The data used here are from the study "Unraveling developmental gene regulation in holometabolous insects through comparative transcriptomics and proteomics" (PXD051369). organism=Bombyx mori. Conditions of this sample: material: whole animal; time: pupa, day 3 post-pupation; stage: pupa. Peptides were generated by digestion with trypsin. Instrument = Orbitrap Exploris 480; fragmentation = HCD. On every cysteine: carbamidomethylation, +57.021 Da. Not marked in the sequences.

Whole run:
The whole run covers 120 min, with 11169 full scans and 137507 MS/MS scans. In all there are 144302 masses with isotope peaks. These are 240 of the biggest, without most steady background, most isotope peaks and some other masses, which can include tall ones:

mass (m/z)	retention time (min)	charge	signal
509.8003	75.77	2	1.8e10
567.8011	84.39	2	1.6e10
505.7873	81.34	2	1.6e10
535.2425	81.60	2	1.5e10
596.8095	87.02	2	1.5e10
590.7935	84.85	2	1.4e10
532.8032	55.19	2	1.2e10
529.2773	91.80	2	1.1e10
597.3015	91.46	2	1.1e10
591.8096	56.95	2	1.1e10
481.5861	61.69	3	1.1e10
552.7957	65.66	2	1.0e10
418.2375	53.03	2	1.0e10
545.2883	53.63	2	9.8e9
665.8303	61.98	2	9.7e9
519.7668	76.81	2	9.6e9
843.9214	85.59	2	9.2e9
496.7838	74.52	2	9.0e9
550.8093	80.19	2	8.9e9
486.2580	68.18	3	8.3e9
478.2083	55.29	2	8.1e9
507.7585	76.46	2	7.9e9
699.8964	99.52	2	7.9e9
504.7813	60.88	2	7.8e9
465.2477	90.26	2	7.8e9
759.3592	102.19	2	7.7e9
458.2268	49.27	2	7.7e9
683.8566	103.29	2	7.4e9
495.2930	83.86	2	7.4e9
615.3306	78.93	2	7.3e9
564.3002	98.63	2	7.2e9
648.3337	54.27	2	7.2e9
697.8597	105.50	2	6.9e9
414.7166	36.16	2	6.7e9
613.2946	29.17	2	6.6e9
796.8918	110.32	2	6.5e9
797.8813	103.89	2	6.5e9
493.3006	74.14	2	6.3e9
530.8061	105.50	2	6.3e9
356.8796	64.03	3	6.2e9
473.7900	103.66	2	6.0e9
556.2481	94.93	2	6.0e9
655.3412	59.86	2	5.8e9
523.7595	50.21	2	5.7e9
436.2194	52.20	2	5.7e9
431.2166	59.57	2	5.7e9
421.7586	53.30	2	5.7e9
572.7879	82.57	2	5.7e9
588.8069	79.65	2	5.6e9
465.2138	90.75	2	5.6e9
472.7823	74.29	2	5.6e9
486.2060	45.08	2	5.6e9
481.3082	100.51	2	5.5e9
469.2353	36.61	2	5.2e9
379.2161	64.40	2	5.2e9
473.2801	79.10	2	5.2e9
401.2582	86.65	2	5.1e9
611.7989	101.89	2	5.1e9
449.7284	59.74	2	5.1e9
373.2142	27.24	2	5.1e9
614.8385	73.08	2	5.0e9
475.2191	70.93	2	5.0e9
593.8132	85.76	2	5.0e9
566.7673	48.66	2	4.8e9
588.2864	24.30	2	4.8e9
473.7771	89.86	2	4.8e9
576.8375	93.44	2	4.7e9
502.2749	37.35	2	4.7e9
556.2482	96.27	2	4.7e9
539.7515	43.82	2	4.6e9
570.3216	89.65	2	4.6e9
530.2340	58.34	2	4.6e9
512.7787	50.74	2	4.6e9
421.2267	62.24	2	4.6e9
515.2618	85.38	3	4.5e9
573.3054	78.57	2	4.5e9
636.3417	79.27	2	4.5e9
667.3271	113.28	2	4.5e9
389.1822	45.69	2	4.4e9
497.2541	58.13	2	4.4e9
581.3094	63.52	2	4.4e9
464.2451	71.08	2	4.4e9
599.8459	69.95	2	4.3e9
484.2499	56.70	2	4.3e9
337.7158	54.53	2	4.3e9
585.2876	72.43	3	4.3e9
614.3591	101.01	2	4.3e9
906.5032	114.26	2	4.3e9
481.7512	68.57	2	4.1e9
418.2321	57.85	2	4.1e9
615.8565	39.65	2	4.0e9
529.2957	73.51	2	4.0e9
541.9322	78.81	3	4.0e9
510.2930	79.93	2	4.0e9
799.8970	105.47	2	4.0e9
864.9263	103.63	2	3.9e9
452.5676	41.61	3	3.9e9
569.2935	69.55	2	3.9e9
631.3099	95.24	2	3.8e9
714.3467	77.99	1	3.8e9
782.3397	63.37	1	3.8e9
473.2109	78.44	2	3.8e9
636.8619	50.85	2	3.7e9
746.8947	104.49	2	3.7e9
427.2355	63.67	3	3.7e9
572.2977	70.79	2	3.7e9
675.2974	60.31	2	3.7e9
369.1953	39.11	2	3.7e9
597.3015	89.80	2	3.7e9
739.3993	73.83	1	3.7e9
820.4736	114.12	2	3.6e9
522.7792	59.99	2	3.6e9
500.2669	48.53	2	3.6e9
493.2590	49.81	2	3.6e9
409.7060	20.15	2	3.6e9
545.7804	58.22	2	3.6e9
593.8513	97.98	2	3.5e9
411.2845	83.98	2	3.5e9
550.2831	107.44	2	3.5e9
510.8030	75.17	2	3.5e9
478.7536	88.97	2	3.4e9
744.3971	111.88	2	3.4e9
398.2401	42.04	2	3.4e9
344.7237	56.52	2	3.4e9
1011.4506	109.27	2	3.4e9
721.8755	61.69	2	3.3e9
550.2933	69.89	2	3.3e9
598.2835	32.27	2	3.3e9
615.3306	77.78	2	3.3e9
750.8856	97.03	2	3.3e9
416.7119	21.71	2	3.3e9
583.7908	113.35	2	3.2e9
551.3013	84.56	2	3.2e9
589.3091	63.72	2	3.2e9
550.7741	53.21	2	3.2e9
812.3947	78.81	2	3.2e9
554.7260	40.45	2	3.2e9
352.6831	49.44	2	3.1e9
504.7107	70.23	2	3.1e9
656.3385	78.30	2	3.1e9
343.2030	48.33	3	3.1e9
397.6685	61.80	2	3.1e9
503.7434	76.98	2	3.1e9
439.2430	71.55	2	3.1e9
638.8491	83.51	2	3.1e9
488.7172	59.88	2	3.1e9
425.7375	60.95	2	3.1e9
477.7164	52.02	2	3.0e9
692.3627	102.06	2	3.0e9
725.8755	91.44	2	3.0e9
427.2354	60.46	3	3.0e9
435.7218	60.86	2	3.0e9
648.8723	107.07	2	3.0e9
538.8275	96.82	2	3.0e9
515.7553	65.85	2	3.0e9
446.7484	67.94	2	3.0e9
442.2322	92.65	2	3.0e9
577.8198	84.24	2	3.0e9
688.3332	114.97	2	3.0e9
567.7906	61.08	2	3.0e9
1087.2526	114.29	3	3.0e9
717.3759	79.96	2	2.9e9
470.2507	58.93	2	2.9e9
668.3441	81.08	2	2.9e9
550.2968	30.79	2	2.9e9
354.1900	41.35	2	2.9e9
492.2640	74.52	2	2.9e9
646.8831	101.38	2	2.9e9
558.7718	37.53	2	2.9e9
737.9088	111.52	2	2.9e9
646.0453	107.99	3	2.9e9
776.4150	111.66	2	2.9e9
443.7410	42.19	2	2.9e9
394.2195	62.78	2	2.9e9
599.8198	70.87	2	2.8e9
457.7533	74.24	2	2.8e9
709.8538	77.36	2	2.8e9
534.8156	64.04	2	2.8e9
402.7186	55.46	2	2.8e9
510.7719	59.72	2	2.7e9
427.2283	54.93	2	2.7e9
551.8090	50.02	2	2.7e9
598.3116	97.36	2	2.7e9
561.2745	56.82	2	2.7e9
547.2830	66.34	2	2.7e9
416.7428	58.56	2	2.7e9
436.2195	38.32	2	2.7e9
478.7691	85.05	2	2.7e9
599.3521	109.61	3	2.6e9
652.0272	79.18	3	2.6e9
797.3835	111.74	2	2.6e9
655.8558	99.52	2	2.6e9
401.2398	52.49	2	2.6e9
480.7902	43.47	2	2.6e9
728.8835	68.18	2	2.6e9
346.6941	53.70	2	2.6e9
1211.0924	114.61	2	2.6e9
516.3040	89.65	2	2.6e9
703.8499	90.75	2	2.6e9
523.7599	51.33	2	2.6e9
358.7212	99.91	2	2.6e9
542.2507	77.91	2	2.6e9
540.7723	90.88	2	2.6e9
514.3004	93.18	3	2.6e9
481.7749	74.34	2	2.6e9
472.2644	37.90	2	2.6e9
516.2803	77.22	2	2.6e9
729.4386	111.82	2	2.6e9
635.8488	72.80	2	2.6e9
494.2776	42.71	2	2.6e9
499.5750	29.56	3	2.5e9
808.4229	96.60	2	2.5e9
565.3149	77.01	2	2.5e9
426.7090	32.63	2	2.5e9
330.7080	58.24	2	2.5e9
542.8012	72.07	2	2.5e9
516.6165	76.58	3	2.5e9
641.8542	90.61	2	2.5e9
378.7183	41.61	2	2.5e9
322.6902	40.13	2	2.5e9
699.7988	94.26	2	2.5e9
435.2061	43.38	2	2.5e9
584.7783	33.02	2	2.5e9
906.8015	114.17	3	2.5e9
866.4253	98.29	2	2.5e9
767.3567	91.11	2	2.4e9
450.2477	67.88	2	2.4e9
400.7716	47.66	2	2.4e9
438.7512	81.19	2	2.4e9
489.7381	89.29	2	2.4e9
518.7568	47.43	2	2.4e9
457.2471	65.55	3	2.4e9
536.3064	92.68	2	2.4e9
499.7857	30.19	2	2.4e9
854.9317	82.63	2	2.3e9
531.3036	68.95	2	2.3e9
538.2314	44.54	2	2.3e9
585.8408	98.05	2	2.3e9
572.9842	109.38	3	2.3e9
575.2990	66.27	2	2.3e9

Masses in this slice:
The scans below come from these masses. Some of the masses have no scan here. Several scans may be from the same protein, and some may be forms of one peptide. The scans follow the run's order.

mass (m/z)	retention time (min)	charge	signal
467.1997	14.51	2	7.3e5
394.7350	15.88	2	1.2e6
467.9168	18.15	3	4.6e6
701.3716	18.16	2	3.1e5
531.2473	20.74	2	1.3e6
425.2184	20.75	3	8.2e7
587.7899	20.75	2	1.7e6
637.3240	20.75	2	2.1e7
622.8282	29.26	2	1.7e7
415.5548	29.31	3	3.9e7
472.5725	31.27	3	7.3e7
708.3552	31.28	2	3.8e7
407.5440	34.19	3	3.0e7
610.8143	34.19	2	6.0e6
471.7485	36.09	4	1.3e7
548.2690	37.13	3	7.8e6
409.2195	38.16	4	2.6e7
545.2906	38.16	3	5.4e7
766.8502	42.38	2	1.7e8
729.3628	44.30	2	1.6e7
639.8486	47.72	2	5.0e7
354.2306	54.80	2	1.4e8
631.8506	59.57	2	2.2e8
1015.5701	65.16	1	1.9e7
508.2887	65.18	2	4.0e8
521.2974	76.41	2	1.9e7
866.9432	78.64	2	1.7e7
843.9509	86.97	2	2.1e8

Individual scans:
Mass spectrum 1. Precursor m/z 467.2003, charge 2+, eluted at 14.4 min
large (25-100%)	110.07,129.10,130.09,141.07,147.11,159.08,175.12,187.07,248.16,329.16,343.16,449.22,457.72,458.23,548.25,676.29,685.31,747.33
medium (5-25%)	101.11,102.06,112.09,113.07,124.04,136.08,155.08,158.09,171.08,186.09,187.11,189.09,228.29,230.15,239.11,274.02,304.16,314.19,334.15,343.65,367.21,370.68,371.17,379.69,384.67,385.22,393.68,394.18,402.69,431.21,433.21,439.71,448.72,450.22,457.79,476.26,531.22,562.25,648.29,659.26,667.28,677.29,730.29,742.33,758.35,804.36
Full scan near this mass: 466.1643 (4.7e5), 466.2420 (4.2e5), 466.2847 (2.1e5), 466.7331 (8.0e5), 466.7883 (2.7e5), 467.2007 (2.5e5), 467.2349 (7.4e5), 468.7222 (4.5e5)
Best match: GEANEEER
How sure: high, 99%
Peak annotations:
- 747.33: y6
- 187.07: b2
- 159.08: a2
- 175.12: y1
- 676.29: y5
- 433.21: y3
- 102.06: immonium E
- 304.16: y2
- 562.25: y4
- 659.26: y5-NH3
- 112.09: immonium R-NH3
- 158.09: y1-NH3

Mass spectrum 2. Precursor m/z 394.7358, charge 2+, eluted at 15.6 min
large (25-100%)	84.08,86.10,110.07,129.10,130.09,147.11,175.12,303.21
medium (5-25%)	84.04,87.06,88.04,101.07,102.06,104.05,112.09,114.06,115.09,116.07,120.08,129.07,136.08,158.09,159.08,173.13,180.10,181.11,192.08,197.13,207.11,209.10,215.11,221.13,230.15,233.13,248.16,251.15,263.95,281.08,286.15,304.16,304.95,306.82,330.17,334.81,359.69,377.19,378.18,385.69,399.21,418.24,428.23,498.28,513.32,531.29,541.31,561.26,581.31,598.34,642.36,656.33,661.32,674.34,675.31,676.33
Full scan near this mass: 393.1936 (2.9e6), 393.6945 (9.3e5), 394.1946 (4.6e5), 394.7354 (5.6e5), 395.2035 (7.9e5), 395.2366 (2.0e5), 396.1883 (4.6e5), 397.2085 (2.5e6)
Best match: unknown

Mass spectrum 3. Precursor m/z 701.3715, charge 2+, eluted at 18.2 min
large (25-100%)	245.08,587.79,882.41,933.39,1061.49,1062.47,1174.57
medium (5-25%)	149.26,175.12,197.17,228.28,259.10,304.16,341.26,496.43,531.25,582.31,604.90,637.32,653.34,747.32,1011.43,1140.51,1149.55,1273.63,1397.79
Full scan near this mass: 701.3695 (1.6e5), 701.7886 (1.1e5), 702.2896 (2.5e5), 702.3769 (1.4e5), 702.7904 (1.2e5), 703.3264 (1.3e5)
Compared with scan 1, the neutral mass is about 468.34 Da heavier. The peaks in common include that scan's y1, y2 and y6.
Best match: KVLKGEANEEER
How sure: high, 99%
Peak annotations:
- 933.39: y8
- 1061.49: y9
- 1174.57: y10
- 587.79: y10 2+
- 304.16: y2
- 1273.63: y11
- 531.25: y9 2+
- 175.12: y1
- 747.32: y6
- 341.26: b3
- 637.32: y11 2+
- 259.10: internal-EE

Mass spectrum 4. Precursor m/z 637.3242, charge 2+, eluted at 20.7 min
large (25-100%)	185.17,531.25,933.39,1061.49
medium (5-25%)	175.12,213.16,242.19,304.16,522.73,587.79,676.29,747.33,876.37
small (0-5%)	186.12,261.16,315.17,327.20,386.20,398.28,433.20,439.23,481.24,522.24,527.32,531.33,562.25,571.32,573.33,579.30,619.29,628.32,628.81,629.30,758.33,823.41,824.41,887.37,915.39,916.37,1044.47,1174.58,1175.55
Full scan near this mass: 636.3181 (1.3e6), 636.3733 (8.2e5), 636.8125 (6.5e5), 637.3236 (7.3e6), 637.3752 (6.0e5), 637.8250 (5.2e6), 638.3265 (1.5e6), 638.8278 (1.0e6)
Relative to scan 3, the neutral mass is about 128.09 Da lighter. Shared peaks include scan 3's y1, y2, y6, y8, y9, y9 2+, y10 and y10 2+. Moved by the same mass: that scan's b3 to 213.16 (b2 here).
Best match: VLKGEANEEER
How sure: high, 99%
Peak annotations:
- 933.39: y8
- 531.25: y9 2+
- 1061.49: y9
- 185.17: a2
- 747.33: y6
- 587.79: y10 2+
- 876.37: y7
- 304.16: y2
- 242.19: internal-LK
- 522.73: y9-NH3 2+
- 175.12: y1
- 213.16: b2
- 676.29: y5
- 433.20: y3
- 916.37: y8-NH3
- 398.28: b4
- 1174.58: y10
- 522.24: y9-H2O 2+
- 1044.47: y9-NH3
- 562.25: y4
- 628.81: prec-NH3 2+
- 315.17: internal-KGE
- 527.32: b5
- 628.32: prec-H2O 2+
- 915.39: y8-H2O
- 186.12: internal-KG
- 386.20: internal-KGEA

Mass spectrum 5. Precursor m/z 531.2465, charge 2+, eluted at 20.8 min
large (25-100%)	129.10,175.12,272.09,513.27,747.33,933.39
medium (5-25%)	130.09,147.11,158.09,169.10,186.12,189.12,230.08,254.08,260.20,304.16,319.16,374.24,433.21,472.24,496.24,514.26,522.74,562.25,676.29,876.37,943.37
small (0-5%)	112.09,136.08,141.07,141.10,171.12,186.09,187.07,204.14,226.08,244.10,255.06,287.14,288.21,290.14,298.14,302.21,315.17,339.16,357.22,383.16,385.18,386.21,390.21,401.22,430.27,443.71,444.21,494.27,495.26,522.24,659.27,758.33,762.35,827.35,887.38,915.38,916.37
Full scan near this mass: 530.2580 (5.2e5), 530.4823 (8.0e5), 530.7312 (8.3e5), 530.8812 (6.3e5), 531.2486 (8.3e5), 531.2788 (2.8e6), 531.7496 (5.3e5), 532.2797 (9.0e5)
Relative to scan 1, the neutral mass is about 128.09 Da heavier. Shared peaks include that scan's y1, y2, y3, y4, y5 and y6. Moved by the same mass: that scan's b2 to 315.17 (b3 here).
Best match: KGEANEEER
How sure: high, 99%
Peak annotations:
- 933.39: y8
- 175.12: y1
- 747.33: y6
- 522.74: prec-NH3 2+
- 876.37: y7
- 304.16: y2
- 676.29: y5
- 169.10: b2-NH3
- 158.09: y1-NH3
- 433.21: y3
- 562.25: y4
- 186.12: b2
- 916.37: y8-NH3
- 758.33: b7
- 915.38: y8-H2O
- 315.17: b3
- 112.09: immonium R-NH3
- 186.09: internal-AN
- 226.08: internal-NE-H2O
- 659.27: y5-NH3
- 244.10: internal-NE
- 187.07: internal-GE
- 287.14: y2-NH3
- 298.14: b3-NH3
- 887.38: b8
- 386.21: b4

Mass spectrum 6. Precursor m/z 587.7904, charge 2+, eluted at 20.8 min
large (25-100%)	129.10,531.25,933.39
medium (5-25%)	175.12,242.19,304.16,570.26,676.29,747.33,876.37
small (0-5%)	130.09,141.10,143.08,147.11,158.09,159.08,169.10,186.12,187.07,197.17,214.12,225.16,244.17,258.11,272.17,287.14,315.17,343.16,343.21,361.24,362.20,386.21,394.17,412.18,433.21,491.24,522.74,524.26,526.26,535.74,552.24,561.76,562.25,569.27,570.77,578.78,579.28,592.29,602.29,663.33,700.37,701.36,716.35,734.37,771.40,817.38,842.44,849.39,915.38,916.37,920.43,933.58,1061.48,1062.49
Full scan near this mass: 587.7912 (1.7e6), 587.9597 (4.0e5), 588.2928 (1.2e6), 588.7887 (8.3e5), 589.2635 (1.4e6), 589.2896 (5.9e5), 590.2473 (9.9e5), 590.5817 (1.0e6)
Relative to scan 4, this peptide measures about 99.07 Da lighter. The two peak together, so the shorter may have broken off the longer in the ion source. Shared peaks include that scan's y3, y4, y5, y6, y7, y8, y9 and y9 2+.
Best match: LKGEANEEER
How sure: high, 99%
Peak annotations:
- 933.39: y8
- 531.25: y9 2+
- 747.33: y6
- 175.12: y1
- 304.16: y2
- 242.19: b2
- 876.37: y7
- 676.29: y5
- 522.74: y9-NH3 2+
- 1062.49: y9 iso1
- 1061.48: y9
- 225.16: b2-NH3
- 562.25: y4
- 916.37: y8-NH3
- 433.21: y3
- 258.11: internal-GEA
- 186.12: internal-KG
- 579.28: prec-NH3 2+
- 187.07: internal-GE
- 386.21: internal-KGEA
- 158.09: y1-NH3
- 159.08: internal-GE-CO
- 578.78: prec-H2O 2+
- 915.38: y8-H2O
- 287.14: y2-NH3
- 315.17: internal-KGE

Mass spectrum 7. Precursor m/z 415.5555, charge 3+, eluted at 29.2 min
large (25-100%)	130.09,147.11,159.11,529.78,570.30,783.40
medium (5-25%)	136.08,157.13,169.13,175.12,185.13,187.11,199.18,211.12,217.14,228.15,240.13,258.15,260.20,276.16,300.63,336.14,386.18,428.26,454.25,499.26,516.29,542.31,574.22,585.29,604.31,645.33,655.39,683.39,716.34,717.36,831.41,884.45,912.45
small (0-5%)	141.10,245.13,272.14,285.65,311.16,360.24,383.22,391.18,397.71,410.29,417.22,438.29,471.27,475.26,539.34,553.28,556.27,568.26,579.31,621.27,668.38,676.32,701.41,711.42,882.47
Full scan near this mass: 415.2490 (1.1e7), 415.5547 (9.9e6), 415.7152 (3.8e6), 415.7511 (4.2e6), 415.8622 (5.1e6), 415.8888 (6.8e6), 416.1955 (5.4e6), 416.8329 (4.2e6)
Best match: SVARPITEDEK
How sure: high, 99%
Peak annotations:
- 159.11: a2
- 147.11: y1
- 130.09: y1-NH3
- 529.78: y9 2+
- 258.15: b3
- 276.16: y2
- 187.11: b2
- 228.15: internal-AR
- 831.41: y7
- 240.13: b3-H2O
- 621.27: y5
- 391.18: y3
- 579.31: y10 2+
- 556.27: internal-PITED

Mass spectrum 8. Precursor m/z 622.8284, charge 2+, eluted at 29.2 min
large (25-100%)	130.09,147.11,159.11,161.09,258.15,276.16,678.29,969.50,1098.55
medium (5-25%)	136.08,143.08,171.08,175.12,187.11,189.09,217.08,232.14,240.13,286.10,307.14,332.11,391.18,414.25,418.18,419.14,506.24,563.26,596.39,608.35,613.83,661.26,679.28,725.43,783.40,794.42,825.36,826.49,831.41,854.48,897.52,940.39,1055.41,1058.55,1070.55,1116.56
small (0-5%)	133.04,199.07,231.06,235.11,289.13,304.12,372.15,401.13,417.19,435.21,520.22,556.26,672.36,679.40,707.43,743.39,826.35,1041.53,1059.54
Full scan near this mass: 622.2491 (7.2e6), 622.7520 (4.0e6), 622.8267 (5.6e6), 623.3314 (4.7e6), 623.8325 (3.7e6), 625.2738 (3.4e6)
Same neutral mass as scan 7, in a different charge state and at about the same time. Shared peaks include scan 7's b2, b3, y1, y2, y3 and y7.
Best match: SVARPITEDEK
How sure: high, 99%
Peak annotations:
- 969.50: b9
- 258.15: b3
- 147.11: y1
- 276.16: y2
- 159.11: a2
- 130.09: y1-NH3
- 1098.55: b10
- 854.48: b8
- 1070.55: a10
- 414.25: b4
- 187.11: b2
- 831.41: y7
- 240.13: b3-H2O
- 391.18: y3
- 613.83: prec-H2O 2+
- 1058.55: y9
- 725.43: b7
- 826.49: a8
- 556.26: internal-PITED
- 520.22: y4
- 707.43: b7-H2O
Further peaks fit a co-eluting peptide: STDDFNGAQCK (2+, m/z 621.76): b2 189.09, b3 304.12, y2 307.14, y3 435.21, y4 506.24, y5 563.26

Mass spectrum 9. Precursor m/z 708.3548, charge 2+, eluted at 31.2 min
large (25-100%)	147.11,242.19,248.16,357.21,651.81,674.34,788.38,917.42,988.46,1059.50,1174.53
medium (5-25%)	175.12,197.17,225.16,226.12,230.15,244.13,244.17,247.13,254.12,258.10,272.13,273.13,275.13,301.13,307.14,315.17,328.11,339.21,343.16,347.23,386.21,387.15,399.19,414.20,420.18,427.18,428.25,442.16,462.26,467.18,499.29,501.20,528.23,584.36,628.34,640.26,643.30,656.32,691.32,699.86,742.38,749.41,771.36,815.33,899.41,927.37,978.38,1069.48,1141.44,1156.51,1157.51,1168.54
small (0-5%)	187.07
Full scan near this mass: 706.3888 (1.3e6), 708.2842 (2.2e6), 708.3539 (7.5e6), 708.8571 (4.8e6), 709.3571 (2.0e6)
Best match: LKDAAENPDDVTK
How sure: high, 99%
Peak annotations:
- 1174.53: y11
- 674.34: y6
- 988.46: y9
- 248.16: y2
- 1059.50: y10
- 242.19: b2
- 788.38: y7
- 651.81: y12 2+
- 917.42: y8
- 147.11: y1
- 357.21: b3
- 462.26: y4
- 347.23: y3
- 272.13: internal-AAE
- 328.11: internal-PDD
- 1069.48: b10
- 742.38: b7
- 427.18: internal-PDDV
- 899.41: y8-H2O
- 442.16: internal-NPDD
- 225.16: b2-NH3
- 656.32: y6-H2O
- 230.15: y2-H2O
- 1157.51: y11-NH3
- 428.25: b4
- 628.34: b6
- 244.13: internal-KD
- 1156.51: y11-H2O
- 499.29: b5
- 528.23: internal-PDDVT
- 315.17: internal-KDA
- 771.36: y7-NH3
- 254.12: internal-AAE-H2O
- 643.30: y12-NH3 2+
- 387.15: internal-DAAE
- 339.21: b3-H2O
- 187.07: internal-DA

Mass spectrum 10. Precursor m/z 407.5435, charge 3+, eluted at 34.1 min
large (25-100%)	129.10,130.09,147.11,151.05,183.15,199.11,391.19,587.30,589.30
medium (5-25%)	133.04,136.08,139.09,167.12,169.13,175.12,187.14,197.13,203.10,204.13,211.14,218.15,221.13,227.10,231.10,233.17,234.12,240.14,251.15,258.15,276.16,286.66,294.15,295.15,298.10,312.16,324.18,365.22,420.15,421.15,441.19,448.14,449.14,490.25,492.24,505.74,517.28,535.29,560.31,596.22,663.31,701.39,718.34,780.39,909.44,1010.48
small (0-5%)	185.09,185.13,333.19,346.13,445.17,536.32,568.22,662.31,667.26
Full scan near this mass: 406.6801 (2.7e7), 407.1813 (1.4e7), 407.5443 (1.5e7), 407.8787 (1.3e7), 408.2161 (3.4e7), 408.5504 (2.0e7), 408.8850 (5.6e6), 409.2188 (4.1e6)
Best match: PITEDEKNFK
How sure: high, 99%
Peak annotations:
- 129.10: y1-H2O
- 147.11: y1
- 130.09: y1-NH3
- 183.15: a2
- 324.18: y5-H2O 2+
- 780.39: y6
- 211.14: b2
- 505.74: y8 2+
- 909.44: y7
- 1010.48: y8
- 333.19: y5 2+
- 536.32: y4

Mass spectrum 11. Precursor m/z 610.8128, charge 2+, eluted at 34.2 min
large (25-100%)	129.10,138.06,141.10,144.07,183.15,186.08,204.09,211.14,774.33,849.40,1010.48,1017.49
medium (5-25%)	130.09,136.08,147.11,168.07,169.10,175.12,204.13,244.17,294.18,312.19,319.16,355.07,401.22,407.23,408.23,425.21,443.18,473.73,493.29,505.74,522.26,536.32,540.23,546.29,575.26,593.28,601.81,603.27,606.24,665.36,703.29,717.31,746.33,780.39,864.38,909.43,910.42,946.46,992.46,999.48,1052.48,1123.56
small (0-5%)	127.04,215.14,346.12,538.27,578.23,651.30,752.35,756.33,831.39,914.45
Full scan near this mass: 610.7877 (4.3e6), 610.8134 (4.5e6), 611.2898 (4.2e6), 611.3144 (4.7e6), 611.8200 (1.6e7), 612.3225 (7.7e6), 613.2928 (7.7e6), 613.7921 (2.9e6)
The same neutral mass as scan 10, at another charge and at about the same time. Recurring here: that scan's b2, y1, y4, y6, y7, y8 and y8 2+.
Best match: PITEDEKNFK
How sure: high, 99%
Peak annotations:
- 183.15: a2
- 1010.48: y8
- 129.10: y1-H2O
- 211.14: b2
- 147.11: y1
- 1123.56: y9
- 909.43: y7
- 408.23: y3
- 665.36: y5
- 780.39: y6
- 130.09: y1-NH3
- 601.81: prec-H2O 2+
- 505.74: y8 2+
- 910.42: b8-NH3
- 992.46: y8-H2O
- 312.19: b3
- 294.18: y2
- 536.32: y4
- 346.12: internal-TED

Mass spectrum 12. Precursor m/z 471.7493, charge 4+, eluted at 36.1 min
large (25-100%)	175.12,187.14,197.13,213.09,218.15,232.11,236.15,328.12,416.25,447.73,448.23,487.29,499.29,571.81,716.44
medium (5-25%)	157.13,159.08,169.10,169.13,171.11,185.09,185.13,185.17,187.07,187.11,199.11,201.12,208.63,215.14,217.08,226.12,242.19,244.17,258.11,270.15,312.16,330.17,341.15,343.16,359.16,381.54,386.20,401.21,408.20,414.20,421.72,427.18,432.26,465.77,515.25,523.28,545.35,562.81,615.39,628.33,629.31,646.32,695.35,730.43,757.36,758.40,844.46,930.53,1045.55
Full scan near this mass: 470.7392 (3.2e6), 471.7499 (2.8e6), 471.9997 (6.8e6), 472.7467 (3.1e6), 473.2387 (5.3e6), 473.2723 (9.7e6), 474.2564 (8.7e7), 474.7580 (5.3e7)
Compared with scan 9, this peptide measures about 468.27 Da heavier. The peaks in common include scan 9's b2, b5 and b6. Moved by the same mass: scan 9's y2 to 716.44 (y7 here), y4 to 930.53 (y9 here).
Best match: LKDAAENPDDVTKAPTAK
How sure: high, 99%
Peak annotations:
- 571.81: y11 2+
- 416.25: y4
- 328.12: internal-PDD
- 487.29: y5
- 716.44: y7
- 218.15: y2
- 499.29: b5
- 341.15: internal-ENP
- 381.54: y11 3+
- 258.11: internal-DAA
- 628.33: b6
- 523.28: y10 2+
- 1045.55: y10
- 386.20: internal-KDAA
- 930.53: y9
- 208.63: y4 2+
- 270.15: internal-APT
- 562.81: y11-H2O 2+
- 201.12: y2-NH3
- 465.77: y9 2+
- 242.19: b2

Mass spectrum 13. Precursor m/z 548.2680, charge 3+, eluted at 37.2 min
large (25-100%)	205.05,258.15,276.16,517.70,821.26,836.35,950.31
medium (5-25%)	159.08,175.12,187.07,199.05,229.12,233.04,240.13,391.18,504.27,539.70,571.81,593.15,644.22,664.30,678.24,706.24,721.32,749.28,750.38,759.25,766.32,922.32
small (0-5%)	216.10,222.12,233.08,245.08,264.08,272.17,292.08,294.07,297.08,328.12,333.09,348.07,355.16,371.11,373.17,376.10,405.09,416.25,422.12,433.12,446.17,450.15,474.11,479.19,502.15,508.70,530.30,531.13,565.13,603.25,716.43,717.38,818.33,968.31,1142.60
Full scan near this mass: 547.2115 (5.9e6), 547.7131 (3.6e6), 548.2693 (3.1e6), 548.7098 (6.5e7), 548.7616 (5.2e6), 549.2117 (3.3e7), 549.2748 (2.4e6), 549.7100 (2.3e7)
Best match: DAAENPDDVTKAPTAK
How sure: very low, 35%
Peak annotations:
- 187.07: b2
- 159.08: a2
- 571.81: y11 2+
- 716.43: y7
- 1142.60: y11
- 416.25: y4

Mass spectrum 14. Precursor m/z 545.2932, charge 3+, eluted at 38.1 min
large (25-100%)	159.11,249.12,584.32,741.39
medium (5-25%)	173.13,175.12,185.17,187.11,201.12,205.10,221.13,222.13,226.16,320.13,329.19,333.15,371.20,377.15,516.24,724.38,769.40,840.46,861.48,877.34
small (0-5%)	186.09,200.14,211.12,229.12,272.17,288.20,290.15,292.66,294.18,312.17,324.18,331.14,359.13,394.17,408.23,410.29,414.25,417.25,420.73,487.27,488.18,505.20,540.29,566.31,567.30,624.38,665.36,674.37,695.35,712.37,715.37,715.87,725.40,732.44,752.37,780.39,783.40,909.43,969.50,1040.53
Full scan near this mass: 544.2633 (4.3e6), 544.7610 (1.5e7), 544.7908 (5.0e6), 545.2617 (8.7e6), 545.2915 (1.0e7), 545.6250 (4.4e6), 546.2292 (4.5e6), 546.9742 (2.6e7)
Against scan 7, this peptide measures about 389.21 Da heavier. Recurring here: scan 7's b2. Shifted by that mass, divided by the ion's charge: scan 7's y2 to 665.36 (y5 here), y3 to 780.39 (y6 here), y9 2+ to 724.38 (y12 2+ here).
Best match: SVARPITEDEKNFK
How sure: high, 99%
Peak annotations:
- 159.11: a2
- 724.38: y12 2+
- 187.11: b2
- 969.50: b9
- 780.39: y6
- 408.23: y3
- 294.18: y2
- 624.38: b6
- 715.87: y12-NH3 2+
- 715.37: y12-H2O 2+
- 324.18: y5-H2O 2+
- 414.25: b4
- 665.36: y5
- 909.43: y7
Further peaks fit a co-eluting peptide: GDFGQPGTPGR (2+, m/z 544.76): y1 175.12, b3 320.13, y3 329.19, b4 377.15, y6 584.32, y7 712.37, y8 769.40

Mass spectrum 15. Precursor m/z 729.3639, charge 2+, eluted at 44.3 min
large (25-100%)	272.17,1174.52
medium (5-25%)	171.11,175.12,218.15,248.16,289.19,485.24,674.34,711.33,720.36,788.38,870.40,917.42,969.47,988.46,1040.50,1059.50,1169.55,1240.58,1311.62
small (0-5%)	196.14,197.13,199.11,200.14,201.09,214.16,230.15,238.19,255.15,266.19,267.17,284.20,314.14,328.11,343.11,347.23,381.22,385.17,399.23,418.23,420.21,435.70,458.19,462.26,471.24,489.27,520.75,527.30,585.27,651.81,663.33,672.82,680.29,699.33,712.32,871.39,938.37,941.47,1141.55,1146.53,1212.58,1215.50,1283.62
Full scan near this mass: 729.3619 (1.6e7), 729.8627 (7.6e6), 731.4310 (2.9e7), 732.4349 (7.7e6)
Compared with scan 9, the neutral mass is about 42.02 Da heavier. Recurring here: that scan's y4, y6, y7, y8, y9, y10, y11 and y12 2+. Shifted by that mass: scan 9's b2 to 284.20.
Best match: [+42.0106]-LKDAAENPDDVTK
How sure: medium, 80%
Alternative assignments: LK[+42.0106]DAAENPDDVTK (very low, 5%)
Peak annotations for the first candidate:
- 1174.52: y11
- 720.36: prec-H2O 2+
- 674.34: y6
- 1059.50: y10
- 988.46: y9
- 788.38: y7
- 917.42: y8
- 248.16: y2
- 266.19: b2-H2O
- 462.26: y4
- 651.81: y12 2+
- 328.11: internal-PDD
- 347.23: y3
- 284.20: b2
- 267.17: b2-NH3
- 381.22: b3-H2O
- 230.15: y2-H2O

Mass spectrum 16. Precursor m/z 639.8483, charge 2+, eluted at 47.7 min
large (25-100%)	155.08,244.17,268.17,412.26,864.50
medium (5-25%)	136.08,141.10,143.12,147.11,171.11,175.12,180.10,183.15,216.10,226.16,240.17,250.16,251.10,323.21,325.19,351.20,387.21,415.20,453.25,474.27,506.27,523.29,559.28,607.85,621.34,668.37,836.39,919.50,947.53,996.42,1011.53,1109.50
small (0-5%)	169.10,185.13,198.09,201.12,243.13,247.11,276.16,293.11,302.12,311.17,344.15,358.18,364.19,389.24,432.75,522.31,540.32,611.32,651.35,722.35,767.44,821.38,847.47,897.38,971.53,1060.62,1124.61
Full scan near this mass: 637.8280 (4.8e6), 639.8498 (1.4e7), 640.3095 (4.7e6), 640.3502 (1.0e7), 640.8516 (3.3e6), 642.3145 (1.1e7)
Best match: GPLM[+15.9949]PVQQPAPK
How sure: high, 99%
Peak annotations:
- 864.50: y8
- 268.17: b3
- 155.08: b2
- 244.17: y2
- 412.26: y4
- 415.20: b4
- 250.16: b3-H2O
- 351.20: b4-CH4SO
- 453.25: internal-PVQQ
- 621.34: internal-PVQQPA
- 147.11: y1
- 1011.53: y9
- 947.53: y9-CH4SO
- 607.85: prec-CH4SO 2+
- 240.17: a3
- 668.37: y6
- 387.21: a4
- 226.16: y2-H2O
- 325.19: internal-PVQ
- 523.29: y5-NH3
- 474.27: y9-CH4SO 2+
- 506.27: y9 2+
- 141.10: internal-PA-CO
- 1060.62: y10-CH4SO
- 971.53: b10-CH4SO
- 767.44: y7
- 1124.61: y10
- 358.18: internal-PLM[+15.9949]
- 847.47: y8-NH3
- 651.35: y6-NH3
- 722.35: b7-NH3
- 540.32: y5
- 169.10: internal-PA
- 611.32: b6
- 432.75: y8 2+

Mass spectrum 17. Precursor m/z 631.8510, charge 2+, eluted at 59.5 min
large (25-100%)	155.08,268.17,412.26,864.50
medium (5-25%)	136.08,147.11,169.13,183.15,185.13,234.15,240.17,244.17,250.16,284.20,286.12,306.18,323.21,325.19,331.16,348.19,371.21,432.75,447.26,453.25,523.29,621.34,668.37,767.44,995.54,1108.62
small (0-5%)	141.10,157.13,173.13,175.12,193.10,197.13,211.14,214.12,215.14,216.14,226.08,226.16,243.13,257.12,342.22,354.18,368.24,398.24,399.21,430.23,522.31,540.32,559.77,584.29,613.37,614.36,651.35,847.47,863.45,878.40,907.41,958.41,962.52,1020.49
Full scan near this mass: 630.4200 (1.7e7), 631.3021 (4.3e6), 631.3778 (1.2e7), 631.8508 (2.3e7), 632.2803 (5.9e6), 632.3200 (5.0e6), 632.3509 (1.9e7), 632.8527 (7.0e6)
Against scan 16, this peptide measures about 15.99 Da lighter. Recurring here: that scan's y1, y2, y4, y5, y6, y7, y8 and y8 2+. Moved by the same mass: that scan's b4 to 399.21, y9 to 995.54, y10 to 1108.62.
Best match: GPLMPVQQPAPK
How sure: high, 99%
Peak annotations:
- 864.50: y8
- 268.17: b3
- 155.08: b2
- 412.26: y4
- 244.17: y2
- 240.17: a3
- 995.54: y9
- 147.11: y1
- 453.25: internal-PVQQ
- 621.34: internal-PVQQPA
- 432.75: y8 2+
- 325.19: internal-PVQ
- 668.37: y6
- 169.13: internal-PV-CO
- 250.16: b3-H2O
- 523.29: y5-NH3
- 371.21: a4
- 767.44: y7
- 183.15: internal-PL-CO
- 1108.62: y10
- 399.21: b4
- 847.47: y8-NH3
- 197.13: internal-PV
- 211.14: internal-PL
- 226.16: y2-H2O
- 540.32: y5

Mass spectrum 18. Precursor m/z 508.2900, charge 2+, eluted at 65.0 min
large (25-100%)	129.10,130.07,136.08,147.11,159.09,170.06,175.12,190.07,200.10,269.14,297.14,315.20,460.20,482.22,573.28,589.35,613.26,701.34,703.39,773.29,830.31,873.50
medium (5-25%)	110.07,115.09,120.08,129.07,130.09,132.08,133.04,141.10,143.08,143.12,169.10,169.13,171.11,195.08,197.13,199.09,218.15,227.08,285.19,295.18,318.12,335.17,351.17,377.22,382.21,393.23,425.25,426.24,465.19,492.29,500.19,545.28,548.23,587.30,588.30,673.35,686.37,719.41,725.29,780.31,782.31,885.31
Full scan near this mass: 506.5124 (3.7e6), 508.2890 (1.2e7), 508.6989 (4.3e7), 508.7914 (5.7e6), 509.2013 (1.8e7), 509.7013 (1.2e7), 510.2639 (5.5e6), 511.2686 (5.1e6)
Best match: AAGLNPVFAR
How sure: high, 99%
Peak annotations:
- 589.35: y5
- 703.39: y6
- 200.10: b3
- 175.12: y1
- 873.50: y8
- 115.09: a2
- 143.08: b2
- 120.08: immonium F
- 295.18: y5 2+
- 393.23: y3
- 492.29: y4
- 686.37: y6-NH3
- 382.21: internal-GLNP

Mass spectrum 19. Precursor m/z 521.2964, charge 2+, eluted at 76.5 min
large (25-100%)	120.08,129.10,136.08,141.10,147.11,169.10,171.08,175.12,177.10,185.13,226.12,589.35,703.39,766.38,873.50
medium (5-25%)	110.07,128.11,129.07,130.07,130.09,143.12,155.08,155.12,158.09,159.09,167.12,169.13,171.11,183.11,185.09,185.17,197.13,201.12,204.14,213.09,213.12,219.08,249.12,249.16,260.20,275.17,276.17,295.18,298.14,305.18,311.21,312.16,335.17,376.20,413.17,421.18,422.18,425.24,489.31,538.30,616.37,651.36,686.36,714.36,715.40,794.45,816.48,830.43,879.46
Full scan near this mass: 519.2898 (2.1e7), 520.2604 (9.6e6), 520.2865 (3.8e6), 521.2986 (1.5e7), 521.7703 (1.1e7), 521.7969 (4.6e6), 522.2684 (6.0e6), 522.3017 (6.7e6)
Relative to scan 18, this peptide measures about 26.01 Da heavier. The peaks in common include that scan's y1, y5, y5 2+, y6 and y8. Moved by the same mass: that scan's b2 to 169.10, b3 to 226.12.
Best match: [+26.0157]-AAGLNPVFAR
How sure: fairly high, 85%
Peak annotations:
- 141.10: a2
- 226.12: b3
- 589.35: y5
- 873.50: y8
- 169.10: b2
- 120.08: immonium F
- 703.39: y6
- 175.12: y1
- 158.09: y1-NH3
- 376.20: y3-NH3
- 686.36: y6-NH3
- 816.48: y7
- 295.18: y5 2+

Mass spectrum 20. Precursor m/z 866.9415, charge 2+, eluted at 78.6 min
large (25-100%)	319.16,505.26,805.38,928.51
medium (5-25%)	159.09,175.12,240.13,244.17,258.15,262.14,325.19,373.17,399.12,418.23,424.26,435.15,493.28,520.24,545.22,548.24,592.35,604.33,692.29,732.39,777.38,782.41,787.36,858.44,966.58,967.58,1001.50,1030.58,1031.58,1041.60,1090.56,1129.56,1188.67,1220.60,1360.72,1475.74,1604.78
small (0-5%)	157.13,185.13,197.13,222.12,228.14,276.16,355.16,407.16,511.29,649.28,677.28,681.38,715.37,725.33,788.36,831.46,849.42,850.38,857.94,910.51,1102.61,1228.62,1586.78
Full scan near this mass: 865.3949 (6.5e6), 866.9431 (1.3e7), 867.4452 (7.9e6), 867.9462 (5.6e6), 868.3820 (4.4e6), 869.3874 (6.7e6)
Best match: KEN[+0.9840]GDFIPVQVSVGDK
How sure: high, 99%
Peak annotations:
- 928.51: y9
- 805.38: b7
- 505.26: y5
- 319.16: y3
- 240.13: b2-H2O
- 373.17: b3
- 325.19: internal-PVQ
- 1475.74: y14
- 604.33: y6
- 777.38: a7
- 1360.72: y13
- 418.23: y4
- 545.22: b5
- 732.39: y7
- 424.26: internal-PVQV
- 258.15: b2
- 1188.67: y11
- 692.29: b6
- 858.44: prec-NH3 2+
- 1041.60: y10
- 1001.50: b9
- 262.14: y2
- 1129.56: b10
- 787.36: b7-H2O
- 435.15: internal-N[+0.9840]GDF
- 1604.78: y15
- 788.36: b7-NH3
- 1228.62: b11
- 715.37: y7-NH3
- 1586.78: b15
- 511.29: internal-PVQVS
- 857.94: prec-H2O 2+
- 197.13: internal-PV
- 355.16: b3-H2O
- 910.51: y9-H2O
- 228.14: internal-VQ
- 831.46: y8

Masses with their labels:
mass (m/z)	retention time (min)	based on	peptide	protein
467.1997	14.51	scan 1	GEANEEER	RpL13
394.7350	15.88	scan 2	no label	-
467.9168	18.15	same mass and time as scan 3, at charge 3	KVLKGEANEEER	RpL13
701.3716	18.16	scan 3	KVLKGEANEEER	RpL13
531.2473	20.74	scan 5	KGEANEEER	RpL13
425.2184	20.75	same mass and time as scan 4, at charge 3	VLKGEANEEER	RpL13
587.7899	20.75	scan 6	LKGEANEEER	RpL13
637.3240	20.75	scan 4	VLKGEANEEER	RpL13
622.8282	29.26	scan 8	SVARPITEDEK	RpL13
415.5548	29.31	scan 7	SVARPITEDEK	RpL13
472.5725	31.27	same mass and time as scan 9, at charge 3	LKDAAENPDDVTK	RpL13
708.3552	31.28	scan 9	LKDAAENPDDVTK	RpL13
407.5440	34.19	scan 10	PITEDEKNFK	RpL13
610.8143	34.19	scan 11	PITEDEKNFK	RpL13
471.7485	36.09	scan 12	LKDAAENPDDVTKAPTAK	RpL13
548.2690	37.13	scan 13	DAAENPDDVTKAPTAK (only a guess)	RpL13, if the peptide is right
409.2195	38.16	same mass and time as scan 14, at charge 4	SVARPITEDEKNFK	RpL13
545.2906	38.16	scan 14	SVARPITEDEKNFK	RpL13
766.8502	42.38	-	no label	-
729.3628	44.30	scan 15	[+42.0106]-LKDAAENPDDVTK (site uncertain)	RpL13
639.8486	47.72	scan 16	GPLM[+15.9949]PVQQPAPK	RpL13
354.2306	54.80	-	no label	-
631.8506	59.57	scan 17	GPLMPVQQPAPK	RpL13
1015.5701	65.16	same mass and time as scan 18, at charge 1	AAGLNPVFAR	RpL13
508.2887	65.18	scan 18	AAGLNPVFAR	RpL13
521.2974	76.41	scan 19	[+26.0157]-AAGLNPVFAR	RpL13
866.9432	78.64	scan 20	KEN[+0.9840]GDFIPVQVSVGDK	10 kDa heat shock protein, mitochondrial (A0A8R2ARM1)
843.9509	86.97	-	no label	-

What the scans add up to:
- Scans 1, 3, 4, 5, 6, 7, 8, 9, 10, 11, 12, 14, 15, 16, 17, 18 and 19: 12 peptides of 60S ribosomal protein L13 (RpL13, Q5UAS6). These scans cover residues 82-91, 131-142, 150-175 and 197-214 of its 220 residues. Scan 13 may belong here too.